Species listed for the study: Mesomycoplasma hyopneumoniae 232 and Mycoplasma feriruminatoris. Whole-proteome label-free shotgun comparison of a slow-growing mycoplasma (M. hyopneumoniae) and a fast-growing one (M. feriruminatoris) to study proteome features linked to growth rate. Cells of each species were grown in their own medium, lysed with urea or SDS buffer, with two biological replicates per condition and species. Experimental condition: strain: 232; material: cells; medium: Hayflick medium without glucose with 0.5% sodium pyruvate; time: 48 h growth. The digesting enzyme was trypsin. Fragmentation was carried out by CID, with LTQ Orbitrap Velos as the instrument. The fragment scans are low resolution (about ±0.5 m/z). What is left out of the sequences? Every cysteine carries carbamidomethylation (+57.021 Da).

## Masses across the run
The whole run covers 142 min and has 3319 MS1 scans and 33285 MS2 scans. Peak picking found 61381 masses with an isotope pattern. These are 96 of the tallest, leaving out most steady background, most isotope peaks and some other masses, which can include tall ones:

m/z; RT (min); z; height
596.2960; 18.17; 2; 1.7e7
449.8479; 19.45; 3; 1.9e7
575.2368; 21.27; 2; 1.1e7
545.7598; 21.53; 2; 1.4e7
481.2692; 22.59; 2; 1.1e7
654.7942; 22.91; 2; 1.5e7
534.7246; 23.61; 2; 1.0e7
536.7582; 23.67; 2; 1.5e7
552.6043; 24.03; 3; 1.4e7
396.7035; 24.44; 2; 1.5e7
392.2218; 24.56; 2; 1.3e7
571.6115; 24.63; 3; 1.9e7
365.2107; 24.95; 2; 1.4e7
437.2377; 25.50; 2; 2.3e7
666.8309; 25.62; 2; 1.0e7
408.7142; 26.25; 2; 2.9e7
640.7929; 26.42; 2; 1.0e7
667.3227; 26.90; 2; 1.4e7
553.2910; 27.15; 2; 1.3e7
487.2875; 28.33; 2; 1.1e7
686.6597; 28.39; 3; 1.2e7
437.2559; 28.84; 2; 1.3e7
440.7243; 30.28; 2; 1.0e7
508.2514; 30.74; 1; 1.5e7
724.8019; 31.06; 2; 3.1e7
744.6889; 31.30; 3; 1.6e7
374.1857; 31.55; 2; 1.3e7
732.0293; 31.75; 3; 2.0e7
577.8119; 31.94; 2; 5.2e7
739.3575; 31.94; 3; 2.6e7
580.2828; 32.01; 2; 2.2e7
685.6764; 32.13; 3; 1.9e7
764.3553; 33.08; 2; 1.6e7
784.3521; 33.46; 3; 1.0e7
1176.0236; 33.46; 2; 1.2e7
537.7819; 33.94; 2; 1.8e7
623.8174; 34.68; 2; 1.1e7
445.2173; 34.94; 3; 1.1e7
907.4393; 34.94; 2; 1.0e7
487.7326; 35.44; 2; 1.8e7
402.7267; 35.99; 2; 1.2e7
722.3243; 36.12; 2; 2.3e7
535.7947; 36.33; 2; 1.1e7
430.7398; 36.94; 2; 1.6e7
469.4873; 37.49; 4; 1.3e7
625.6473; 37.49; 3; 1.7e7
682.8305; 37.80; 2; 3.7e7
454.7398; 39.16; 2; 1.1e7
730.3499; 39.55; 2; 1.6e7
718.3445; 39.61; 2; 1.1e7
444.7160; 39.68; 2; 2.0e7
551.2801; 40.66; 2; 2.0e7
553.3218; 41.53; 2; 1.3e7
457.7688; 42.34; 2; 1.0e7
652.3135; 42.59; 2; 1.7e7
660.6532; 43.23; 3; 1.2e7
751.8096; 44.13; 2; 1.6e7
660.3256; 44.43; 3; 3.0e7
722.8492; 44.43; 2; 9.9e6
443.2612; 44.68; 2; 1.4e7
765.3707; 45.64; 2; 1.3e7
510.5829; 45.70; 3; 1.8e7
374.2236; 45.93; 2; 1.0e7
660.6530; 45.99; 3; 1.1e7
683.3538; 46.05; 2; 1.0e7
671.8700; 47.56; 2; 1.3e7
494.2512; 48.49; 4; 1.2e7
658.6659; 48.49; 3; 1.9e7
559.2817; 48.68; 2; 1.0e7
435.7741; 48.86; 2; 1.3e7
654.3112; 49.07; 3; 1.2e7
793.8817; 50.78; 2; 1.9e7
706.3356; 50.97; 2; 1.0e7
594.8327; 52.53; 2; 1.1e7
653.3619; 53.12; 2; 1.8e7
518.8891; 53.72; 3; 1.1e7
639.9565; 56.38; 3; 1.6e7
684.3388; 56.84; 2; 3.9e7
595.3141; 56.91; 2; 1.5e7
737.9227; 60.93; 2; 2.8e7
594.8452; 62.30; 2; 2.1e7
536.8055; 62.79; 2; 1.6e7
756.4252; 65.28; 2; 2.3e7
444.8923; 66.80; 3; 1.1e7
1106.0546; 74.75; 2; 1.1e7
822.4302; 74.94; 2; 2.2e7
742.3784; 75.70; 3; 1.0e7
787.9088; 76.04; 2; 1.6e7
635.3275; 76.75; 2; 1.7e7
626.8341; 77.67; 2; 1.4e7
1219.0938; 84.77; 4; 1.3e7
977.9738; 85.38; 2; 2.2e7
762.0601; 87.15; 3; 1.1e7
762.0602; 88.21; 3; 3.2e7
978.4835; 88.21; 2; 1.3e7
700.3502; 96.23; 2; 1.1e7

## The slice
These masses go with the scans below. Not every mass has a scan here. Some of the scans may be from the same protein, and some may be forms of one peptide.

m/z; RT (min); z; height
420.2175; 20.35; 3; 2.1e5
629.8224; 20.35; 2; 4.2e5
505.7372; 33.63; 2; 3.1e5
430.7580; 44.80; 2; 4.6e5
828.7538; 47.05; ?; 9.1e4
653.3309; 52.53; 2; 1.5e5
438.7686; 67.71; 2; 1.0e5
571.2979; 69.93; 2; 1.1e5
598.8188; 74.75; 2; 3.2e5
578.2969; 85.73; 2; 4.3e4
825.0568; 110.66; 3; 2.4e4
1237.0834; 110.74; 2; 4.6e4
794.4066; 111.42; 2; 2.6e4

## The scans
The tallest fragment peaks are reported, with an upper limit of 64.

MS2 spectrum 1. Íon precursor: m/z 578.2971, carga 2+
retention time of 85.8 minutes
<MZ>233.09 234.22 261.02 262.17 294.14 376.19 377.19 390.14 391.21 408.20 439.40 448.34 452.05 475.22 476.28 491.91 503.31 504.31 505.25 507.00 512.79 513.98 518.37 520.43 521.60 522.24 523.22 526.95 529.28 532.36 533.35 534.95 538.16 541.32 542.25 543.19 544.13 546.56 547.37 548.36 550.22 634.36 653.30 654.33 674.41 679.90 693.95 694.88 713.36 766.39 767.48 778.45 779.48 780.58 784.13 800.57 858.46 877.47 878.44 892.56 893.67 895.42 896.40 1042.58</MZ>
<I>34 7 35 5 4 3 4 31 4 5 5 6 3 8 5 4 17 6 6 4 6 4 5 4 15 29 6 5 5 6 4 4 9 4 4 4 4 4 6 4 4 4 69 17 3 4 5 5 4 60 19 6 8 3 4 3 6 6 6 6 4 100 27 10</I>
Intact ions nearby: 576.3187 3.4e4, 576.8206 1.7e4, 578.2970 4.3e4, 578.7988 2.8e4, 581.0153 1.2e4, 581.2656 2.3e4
Shortlist: {"LFEIMNNFK": 0.99}
Source protein: Oligopeptide transport system permease protein (oppF, Q600F7, Mesomycoplasma hyopneumoniae)
Assignments: 233.09 -> a2, 261.02 -> b2, 294.14 -> y2, 390.14 -> b3, 408.20 -> y3, 503.31 -> b4, 504.31 -> b4 isotope, 521.60 -> y8++, 522.24 -> y4, 523.22 -> y4 isotope, 634.36 -> b5, 653.30 -> y5, 654.33 -> y5 isotope, 766.39 -> y6, 767.48 -> y6 isotope, 877.47 -> y7-H2O, 878.44 -> y7-NH3, 895.42 -> y7, 896.40 -> y7 isotope, 1042.58 -> y8

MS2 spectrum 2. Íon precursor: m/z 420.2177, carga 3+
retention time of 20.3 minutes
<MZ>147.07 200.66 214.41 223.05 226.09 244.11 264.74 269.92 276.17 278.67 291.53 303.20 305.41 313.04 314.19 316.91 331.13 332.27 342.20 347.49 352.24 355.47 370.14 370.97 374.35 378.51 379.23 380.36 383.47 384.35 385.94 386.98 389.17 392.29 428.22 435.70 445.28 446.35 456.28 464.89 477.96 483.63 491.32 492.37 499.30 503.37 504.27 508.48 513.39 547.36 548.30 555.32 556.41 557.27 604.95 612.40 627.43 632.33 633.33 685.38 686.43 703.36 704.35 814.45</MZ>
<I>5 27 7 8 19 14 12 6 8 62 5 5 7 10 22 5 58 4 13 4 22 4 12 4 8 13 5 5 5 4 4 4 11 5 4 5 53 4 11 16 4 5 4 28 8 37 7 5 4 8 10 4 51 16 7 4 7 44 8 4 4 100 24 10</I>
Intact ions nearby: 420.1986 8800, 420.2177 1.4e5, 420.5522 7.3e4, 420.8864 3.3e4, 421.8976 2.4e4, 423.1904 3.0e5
Shortlist: {"RSSPQAENLEK": 0.99}
Source protein: Oligopeptide transport system permease protein (oppF, Q600F7, Mesomycoplasma hyopneumoniae)
Assignments: 147.07 -> y1, 226.09 -> b2-H2O, 244.11 -> b2, 276.17 -> y2, 278.67 -> b5++, 303.20 -> a3, 314.19 -> b6++ or b3-NH3, 331.13 -> b3, 352.24 -> y6++, 370.14 -> b7-NH3++ or b7-H2O++, 378.51 -> b7++, 389.17 -> y3, 428.22 -> b4, 435.70 -> b8++, 464.89 -> y8++, 492.37 -> b9++, 499.30 -> y9-H2O++, 503.37 -> y4, 504.27 -> y4 isotope, 556.41 -> b5, 557.27 -> b5 isotope, 627.43 -> b6, 632.33 -> y5, 633.33 -> y5 isotope, 685.38 -> y6-H2O, 703.36 -> y6, 704.35 -> y6 isotope

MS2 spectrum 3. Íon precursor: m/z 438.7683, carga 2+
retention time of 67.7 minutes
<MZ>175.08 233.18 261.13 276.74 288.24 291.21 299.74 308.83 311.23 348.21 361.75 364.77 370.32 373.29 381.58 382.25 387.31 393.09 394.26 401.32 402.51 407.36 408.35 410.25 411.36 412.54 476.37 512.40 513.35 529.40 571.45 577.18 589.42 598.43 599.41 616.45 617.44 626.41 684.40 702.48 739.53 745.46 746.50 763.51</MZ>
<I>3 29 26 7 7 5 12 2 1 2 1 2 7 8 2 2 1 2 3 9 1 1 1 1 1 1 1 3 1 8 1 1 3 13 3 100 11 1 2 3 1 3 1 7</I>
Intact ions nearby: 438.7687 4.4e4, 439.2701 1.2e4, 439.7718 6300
Shortlist: {"LFSQLIR": 0.99}
Source protein: Oligopeptide transport system permease protein (oppF, Q600F7, Mesomycoplasma hyopneumoniae)
Assignments: 175.08 -> y1, 233.18 -> a2, 261.13 -> b2, 288.24 -> y2, 299.74 -> y5-H2O++, 308.83 -> y5++, 348.21 -> b3, 373.29 -> y6-H2O++, 382.25 -> y6++, 401.32 -> y3, 402.51 -> y3 isotope, 512.40 -> y4-NH3, 513.35 -> y4-NH3 isotope, 529.40 -> y4, 589.42 -> b5, 598.43 -> y5-H2O, 616.45 -> y5, 617.44 -> y5 isotope, 684.40 -> b6-H2O, 702.48 -> b6, 745.46 -> y6-H2O, 763.51 -> y6

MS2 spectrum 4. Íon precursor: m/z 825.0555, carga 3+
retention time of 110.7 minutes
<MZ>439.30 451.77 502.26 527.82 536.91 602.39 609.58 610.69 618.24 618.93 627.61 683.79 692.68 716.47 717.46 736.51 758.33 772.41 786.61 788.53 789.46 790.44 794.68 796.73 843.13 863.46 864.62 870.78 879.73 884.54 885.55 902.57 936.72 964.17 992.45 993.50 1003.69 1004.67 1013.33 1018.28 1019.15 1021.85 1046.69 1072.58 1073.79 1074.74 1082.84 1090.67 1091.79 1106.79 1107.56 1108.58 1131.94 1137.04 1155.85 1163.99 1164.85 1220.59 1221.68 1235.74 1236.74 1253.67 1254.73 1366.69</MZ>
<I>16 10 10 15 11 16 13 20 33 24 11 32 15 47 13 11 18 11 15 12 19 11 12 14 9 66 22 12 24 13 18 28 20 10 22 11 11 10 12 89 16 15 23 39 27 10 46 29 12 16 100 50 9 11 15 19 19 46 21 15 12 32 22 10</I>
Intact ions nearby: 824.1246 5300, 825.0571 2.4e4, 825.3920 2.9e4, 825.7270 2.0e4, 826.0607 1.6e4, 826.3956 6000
Shortlist: {"FTAQNNLLTSYIDEFNYEYK": 0.99}
Source protein: Oligopeptide transport system permease protein (oppF, Q600F7, Mesomycoplasma hyopneumoniae)
Assignments: 439.30 -> y3, 536.91 -> b10-H2O++, 602.39 -> y4, 627.61 -> b11++, 683.79 -> b12++, 692.68 -> y10++, 716.47 -> y5, 717.46 -> y5 isotope, 772.41 -> b7-NH3, 786.61 -> y12++, 789.46 -> b7, 790.44 -> b7 isotope, 843.13 -> y13++, 863.46 -> y6, 864.62 -> y6 isotope, 879.73 -> b15++, 884.54 -> b8-H2O, 885.55 -> b8-NH3, 902.57 -> b8, 936.72 -> b16++, 992.45 -> y7, 993.50 -> y7 isotope, 1003.69 -> b9, 1018.28 -> b17++, 1072.58 -> b10-H2O, 1082.84 -> b18++, 1090.67 -> b10, 1091.79 -> b10 isotope, 1107.56 -> y8, 1108.58 -> y8 isotope, 1163.99 -> b19++ or y19++, 1220.59 -> y9, 1221.68 -> y9 isotope, 1253.67 -> b11, 1254.73 -> b11 isotope, 1366.69 -> b12 or y10-NH3

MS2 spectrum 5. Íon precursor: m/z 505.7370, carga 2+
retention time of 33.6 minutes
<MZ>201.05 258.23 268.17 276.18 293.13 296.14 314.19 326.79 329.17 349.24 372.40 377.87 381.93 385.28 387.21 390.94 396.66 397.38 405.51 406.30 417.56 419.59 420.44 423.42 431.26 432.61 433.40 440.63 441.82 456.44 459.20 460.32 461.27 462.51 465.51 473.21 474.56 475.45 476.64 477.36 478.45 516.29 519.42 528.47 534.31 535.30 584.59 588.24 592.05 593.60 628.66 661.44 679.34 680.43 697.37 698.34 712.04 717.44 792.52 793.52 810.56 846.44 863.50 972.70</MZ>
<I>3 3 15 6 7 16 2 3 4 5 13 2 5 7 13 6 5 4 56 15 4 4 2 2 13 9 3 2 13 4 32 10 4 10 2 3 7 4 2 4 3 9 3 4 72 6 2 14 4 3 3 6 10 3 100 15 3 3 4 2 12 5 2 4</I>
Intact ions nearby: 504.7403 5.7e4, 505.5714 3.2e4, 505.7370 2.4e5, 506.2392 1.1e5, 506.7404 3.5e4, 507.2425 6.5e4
Shortlist: {"EAIYEEEK": 0.99}
Source protein: Oligopeptide transport system permease protein (oppF, Q600F7, Mesomycoplasma hyopneumoniae)
Assignments: 201.05 -> b2, 258.23 -> y2-H2O, 276.18 -> y2, 296.14 -> b3-H2O, 314.19 -> b3, 349.24 -> y5++, 387.21 -> y3-H2O, 405.51 -> y6++, 459.20 -> b4-H2O, 460.32 -> b4-H2O isotope, 477.36 -> b4, 516.29 -> y4-H2O, 534.31 -> y4, 535.30 -> y4 isotope, 588.24 -> b5-H2O, 679.34 -> y5-H2O, 680.43 -> y5-H2O isotope, 697.37 -> y5, 698.34 -> y5 isotope, 717.44 -> b6-H2O, 792.52 -> y6-H2O, 793.52 -> y6-H2O isotope, 810.56 -> y6, 846.44 -> b7-H2O, 863.50 -> y7-H2O

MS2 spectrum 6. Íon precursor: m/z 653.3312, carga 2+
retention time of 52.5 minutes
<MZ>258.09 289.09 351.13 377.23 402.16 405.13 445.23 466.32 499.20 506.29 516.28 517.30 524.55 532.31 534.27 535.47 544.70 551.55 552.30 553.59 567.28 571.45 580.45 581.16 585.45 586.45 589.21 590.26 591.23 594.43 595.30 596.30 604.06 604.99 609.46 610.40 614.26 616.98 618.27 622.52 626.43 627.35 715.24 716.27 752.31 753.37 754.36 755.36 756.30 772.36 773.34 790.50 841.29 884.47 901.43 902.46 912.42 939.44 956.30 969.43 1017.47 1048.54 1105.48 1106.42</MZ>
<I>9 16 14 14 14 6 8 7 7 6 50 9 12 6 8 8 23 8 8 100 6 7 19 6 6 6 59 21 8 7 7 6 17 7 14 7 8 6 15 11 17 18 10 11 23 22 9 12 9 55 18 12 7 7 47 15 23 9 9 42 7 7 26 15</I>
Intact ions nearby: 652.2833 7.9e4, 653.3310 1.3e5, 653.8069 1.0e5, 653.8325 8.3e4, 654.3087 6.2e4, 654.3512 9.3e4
Shortlist: {"SLGFEQQNLNR": 0.99}
Source protein: Oligopeptide transport system permease protein (oppF, Q600F7, Mesomycoplasma hyopneumoniae)
Assignments: 258.09 -> b3, 289.09 -> y2, 377.23 -> a4, 402.16 -> y3, 405.13 -> b4, 499.20 -> y4-NH3, 506.29 -> a5, 516.28 -> y4, 517.30 -> y4 isotope, 534.27 -> b5, 553.59 -> y9++, 755.36 -> y6-NH3, 772.36 -> y6, 884.47 -> y7-NH3, 901.43 -> y7, 902.46 -> y7 isotope, 1017.47 -> b9, 1048.54 -> y8, 1105.48 -> y9, 1106.42 -> y9 isotope

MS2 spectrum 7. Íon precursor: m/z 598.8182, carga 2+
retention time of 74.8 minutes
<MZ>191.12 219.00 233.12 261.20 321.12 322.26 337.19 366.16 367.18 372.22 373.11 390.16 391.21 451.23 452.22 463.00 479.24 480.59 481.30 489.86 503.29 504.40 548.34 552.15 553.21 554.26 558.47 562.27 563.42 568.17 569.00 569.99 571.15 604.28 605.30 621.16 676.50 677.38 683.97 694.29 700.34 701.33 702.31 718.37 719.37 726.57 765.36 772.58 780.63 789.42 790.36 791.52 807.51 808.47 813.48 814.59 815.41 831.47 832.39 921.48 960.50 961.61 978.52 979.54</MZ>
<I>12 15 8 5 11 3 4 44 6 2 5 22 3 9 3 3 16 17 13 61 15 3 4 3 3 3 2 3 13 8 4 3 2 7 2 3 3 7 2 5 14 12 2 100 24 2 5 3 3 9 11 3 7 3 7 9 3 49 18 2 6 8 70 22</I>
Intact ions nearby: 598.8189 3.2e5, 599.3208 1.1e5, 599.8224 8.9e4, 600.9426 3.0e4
Shortlist: {"AFFINTLNEK": 0.99}
Source protein: Oligopeptide transport system permease protein (oppF, Q600F7, Mesomycoplasma hyopneumoniae)
Assignments: 191.12 -> a2, 219.00 -> b2, 366.16 -> b3, 367.18 -> b3 isotope, 372.22 -> y3-H2O, 373.11 -> y3-NH3, 390.16 -> y3, 391.21 -> y3 isotope, 451.23 -> a4, 479.24 -> b4, 489.86 -> y8++, 503.29 -> y4, 504.40 -> y4 isotope, 563.42 -> y9++, 604.28 -> y5, 605.30 -> y5 isotope, 677.38 -> b6-NH3, 694.29 -> b6, 700.34 -> y6-H2O, 718.37 -> y6, 719.37 -> y6 isotope, 789.42 -> b7-H2O, 790.36 -> b7-NH3, 791.52 -> b7-NH3 isotope, 807.51 -> b7, 808.47 -> b7 isotope, 813.48 -> y7-H2O, 831.47 -> y7, 832.39 -> y7 isotope, 921.48 -> b8, 960.50 -> y8-H2O, 978.52 -> y8, 979.54 -> y8 isotope

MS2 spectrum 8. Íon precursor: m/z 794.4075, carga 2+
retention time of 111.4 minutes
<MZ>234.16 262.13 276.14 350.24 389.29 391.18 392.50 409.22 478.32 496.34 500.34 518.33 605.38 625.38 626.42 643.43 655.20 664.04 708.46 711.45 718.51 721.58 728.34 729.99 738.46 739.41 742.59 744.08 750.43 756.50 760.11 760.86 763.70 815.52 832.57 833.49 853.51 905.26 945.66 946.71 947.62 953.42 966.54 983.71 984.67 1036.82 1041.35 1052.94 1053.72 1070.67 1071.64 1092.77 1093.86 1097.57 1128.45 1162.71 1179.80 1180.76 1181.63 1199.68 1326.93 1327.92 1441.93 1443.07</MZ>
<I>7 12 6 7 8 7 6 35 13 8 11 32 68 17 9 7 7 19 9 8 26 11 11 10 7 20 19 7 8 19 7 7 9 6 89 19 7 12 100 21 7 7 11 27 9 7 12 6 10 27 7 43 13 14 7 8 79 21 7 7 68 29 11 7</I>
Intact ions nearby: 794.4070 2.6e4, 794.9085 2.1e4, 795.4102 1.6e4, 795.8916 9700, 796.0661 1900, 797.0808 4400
Shortlist: {"NFFSFLNISEIEK": 0.99}
Source protein: Oligopeptide transport system permease protein (oppF, Q600F7, Mesomycoplasma hyopneumoniae)
Assignments: 234.16 -> a2, 262.13 -> b2, 276.14 -> y2, 389.29 -> y3, 391.18 -> b3-H2O, 392.50 -> b3-NH3, 409.22 -> b3, 478.32 -> b4-H2O, 496.34 -> b4, 500.34 -> y4-H2O, 518.33 -> y4, 605.38 -> y5, 625.38 -> b5-H2O, 643.43 -> b5, 655.20 -> y11-H2O++, 664.04 -> y11++, 718.51 -> y6, 738.46 -> b6-H2O, 739.41 -> b6-NH3, 756.50 -> b6, 815.52 -> y7-NH3, 832.57 -> y7, 833.49 -> y7 isotope, 853.51 -> b7-NH3, 945.66 -> y8, 946.71 -> y8 isotope, 966.54 -> b8-NH3, 983.71 -> b8, 984.67 -> b8 isotope, 1053.72 -> b9-NH3, 1070.67 -> b9, 1071.64 -> b9 isotope, 1092.77 -> y9, 1093.86 -> y9 isotope, 1162.71 -> y10-NH3, 1179.80 -> y10, 1180.76 -> y10 isotope, 1199.68 -> b10, 1326.93 -> y11, 1327.92 -> y11 isotope, 1441.93 -> b12, 1443.07 -> b12 isotope

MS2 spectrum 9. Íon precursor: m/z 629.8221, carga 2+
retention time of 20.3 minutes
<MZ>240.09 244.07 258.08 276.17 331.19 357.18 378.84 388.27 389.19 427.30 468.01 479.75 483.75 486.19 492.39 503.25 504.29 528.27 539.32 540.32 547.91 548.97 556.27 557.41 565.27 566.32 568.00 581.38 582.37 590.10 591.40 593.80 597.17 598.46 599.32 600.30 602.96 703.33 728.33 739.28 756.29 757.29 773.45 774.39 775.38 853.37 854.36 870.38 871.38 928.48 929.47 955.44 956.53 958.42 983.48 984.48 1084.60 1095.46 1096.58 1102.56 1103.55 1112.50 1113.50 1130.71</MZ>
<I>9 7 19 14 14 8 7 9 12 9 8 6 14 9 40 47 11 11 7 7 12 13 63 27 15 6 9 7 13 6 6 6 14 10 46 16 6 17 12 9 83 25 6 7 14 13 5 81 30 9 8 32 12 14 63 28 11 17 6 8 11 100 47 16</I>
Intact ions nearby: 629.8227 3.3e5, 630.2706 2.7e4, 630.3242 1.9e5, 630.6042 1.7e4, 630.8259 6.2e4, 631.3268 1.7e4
Same neutral mass as scan 2, at another charge and at about the same time. Shared peaks include that scan's b3, b5, b7++, b9++, y2, y3, y4 and y6.
Shortlist: {"RSSPQAENLEK": 0.99}
Source protein: Oligopeptide transport system permease protein (oppF, Q600F7, Mesomycoplasma hyopneumoniae)
Assignments: 244.07 -> b2, 258.08 -> y2-H2O, 276.17 -> y2, 331.19 -> b3, 378.84 -> b7++, 389.19 -> y3, 486.19 -> y4-NH3, 492.39 -> b9++, 503.25 -> y4, 504.29 -> y4 isotope, 528.27 -> a5, 539.32 -> b5-NH3, 556.27 -> b5, 557.41 -> b5 isotope, 703.33 -> y6, 728.33 -> a7, 739.28 -> b7-NH3, 756.29 -> b7, 757.29 -> b7 isotope, 853.37 -> b8-NH3, 854.36 -> b8-NH3 isotope, 870.38 -> b8, 871.38 -> b8 isotope, 928.48 -> y8, 983.48 -> b9, 984.48 -> b9 isotope, 1095.46 -> b10-NH3, 1096.58 -> b10-NH3 isotope, 1102.56 -> y10, 1112.50 -> b10, 1113.50 -> b10 isotope

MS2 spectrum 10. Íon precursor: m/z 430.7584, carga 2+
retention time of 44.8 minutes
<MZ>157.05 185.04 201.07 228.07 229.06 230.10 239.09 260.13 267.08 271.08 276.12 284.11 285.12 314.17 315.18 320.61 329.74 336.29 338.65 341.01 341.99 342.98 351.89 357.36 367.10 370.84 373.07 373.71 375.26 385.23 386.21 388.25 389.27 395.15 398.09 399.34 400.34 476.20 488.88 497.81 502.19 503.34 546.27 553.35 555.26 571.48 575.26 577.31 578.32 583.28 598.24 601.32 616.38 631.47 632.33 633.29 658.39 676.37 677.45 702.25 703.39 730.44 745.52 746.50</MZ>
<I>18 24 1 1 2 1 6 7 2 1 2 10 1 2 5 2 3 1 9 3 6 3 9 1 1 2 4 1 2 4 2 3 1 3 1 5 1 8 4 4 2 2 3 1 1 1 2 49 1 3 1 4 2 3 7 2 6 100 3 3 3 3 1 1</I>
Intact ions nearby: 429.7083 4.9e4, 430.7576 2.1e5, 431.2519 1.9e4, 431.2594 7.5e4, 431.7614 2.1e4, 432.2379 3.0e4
Shortlist: {"ALVTTDLK": 0.99}
Source protein: Oligopeptide transport system permease protein (oppF, Q600F7, Mesomycoplasma hyopneumoniae)
Assignments: 157.05 -> a2, 185.04 -> b2, 260.13 -> y2, 284.11 -> b3, 338.65 -> y6++, 385.23 -> b4, 395.15 -> y7++, 476.20 -> y4, 577.31 -> y5, 578.32 -> y5 isotope, 583.28 -> b6-H2O, 601.32 -> b6, 658.39 -> y6-H2O, 676.37 -> y6, 677.45 -> y6 isotope

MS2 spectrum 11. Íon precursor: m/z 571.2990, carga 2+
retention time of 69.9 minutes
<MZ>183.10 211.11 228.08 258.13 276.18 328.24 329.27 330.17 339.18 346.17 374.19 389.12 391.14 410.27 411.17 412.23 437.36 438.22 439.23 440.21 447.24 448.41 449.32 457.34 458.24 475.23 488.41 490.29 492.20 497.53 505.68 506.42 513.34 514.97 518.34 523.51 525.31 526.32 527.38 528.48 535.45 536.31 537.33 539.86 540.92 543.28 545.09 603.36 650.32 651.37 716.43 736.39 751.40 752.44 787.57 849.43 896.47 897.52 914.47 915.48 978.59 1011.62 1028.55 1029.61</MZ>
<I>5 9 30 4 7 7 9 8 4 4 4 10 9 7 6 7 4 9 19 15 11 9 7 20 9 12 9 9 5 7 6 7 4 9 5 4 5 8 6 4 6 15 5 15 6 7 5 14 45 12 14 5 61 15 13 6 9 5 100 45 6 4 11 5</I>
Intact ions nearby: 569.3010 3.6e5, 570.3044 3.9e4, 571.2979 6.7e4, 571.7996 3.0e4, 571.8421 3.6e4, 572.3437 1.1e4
Shortlist: {"LNYTNFIEK": 0.99}
Source protein: Oligopeptide transport system permease protein (oppF, Q600F7, Mesomycoplasma hyopneumoniae)
Assignments: 211.11 -> b2-NH3, 228.08 -> b2, 258.13 -> y2-H2O, 276.18 -> y2, 374.19 -> b3-NH3, 389.12 -> y3, 391.14 -> b3, 475.23 -> b4-NH3, 492.20 -> b4, 514.97 -> y8++, 518.34 -> y4-H2O, 536.31 -> y4, 537.33 -> y4 isotope, 650.32 -> y5, 651.37 -> y5 isotope, 736.39 -> b6-NH3, 751.40 -> y6, 752.44 -> y6 isotope, 849.43 -> b7-NH3, 896.47 -> y7-H2O, 897.52 -> y7-H2O isotope, 914.47 -> y7, 915.48 -> y7 isotope, 978.59 -> b8-NH3, 1028.55 -> y8, 1029.61 -> y8 isotope

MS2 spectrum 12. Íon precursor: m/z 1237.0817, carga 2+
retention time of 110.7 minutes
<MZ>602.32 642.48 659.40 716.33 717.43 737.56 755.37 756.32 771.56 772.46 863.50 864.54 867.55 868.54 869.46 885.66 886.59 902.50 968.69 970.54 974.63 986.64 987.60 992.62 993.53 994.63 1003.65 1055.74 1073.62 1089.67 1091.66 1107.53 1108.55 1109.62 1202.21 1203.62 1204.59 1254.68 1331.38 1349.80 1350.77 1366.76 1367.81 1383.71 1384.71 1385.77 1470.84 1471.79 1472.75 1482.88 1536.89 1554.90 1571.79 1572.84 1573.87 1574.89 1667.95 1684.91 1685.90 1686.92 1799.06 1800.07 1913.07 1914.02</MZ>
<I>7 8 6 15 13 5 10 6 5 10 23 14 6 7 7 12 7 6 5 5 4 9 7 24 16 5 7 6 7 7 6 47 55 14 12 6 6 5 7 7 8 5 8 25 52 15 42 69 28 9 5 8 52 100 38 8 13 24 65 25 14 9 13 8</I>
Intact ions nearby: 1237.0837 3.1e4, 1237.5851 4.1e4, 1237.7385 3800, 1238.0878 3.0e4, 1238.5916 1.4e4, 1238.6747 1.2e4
Same neutral mass as scan 4, at another charge and at about the same time. Recurring here: that scan's b8, b9, y4, y5, y6, y7 and y8.
Shortlist: {"FTAQNNLLTSYIDEFNYEYK": 0.90}
Source protein: Oligopeptide transport system permease protein (oppF, Q600F7, Mesomycoplasma hyopneumoniae)
Assignments: 602.32 -> y4, 659.40 -> b6-NH3, 716.33 -> y5, 771.56 -> b7-H2O, 772.46 -> b7-NH3, 863.50 -> y6, 864.54 -> y6 isotope, 885.66 -> b8-NH3, 886.59 -> b8-NH3 isotope, 902.50 -> b8, 974.63 -> y7-H2O, 986.64 -> b9-NH3, 987.60 -> b9-NH3 isotope, 992.62 -> y7, 993.53 -> y7 isotope, 1003.65 -> b9, 1073.62 -> b10-NH3, 1089.67 -> y8-H2O, 1107.53 -> y8, 1203.62 -> y9-NH3, 1349.80 -> b12-NH3, 1366.76 -> b12, 1383.71 -> y10, 1470.84 -> y11, 1554.90 -> y12-NH3, 1571.79 -> y12, 1684.91 -> y13

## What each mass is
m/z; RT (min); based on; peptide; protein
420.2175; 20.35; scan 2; RSSPQAENLEK; oppF
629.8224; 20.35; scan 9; RSSPQAENLEK; oppF
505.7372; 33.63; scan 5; EAIYEEEK; oppF
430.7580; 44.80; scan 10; ALVTTDLK; oppF
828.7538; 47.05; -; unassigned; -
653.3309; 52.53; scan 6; SLGFEQQNLNR; oppF
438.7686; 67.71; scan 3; LFSQLIR; oppF
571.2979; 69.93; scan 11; LNYTNFIEK; oppF
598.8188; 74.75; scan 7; AFFINTLNEK; oppF
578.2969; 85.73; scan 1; LFEIMNNFK; oppF
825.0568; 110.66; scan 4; FTAQNNLLTSYIDEFNYEYK; oppF
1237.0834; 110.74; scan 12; FTAQNNLLTSYIDEFNYEYK; oppF
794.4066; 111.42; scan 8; NFFSFLNISEIEK; oppF

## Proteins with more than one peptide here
- Scans 1, 2, 3, 4, 5, 6, 7, 8, 9, 10, 11 and 12: 10 peptides of Oligopeptide transport system permease protein (oppF, Q600F7, Mesomycoplasma hyopneumoniae). These scans cover residues 266-275, 290-309, 315-322, 352-373, 398-404, 449-459, 471-478, 501-509 and 554-564 of its 774 residues.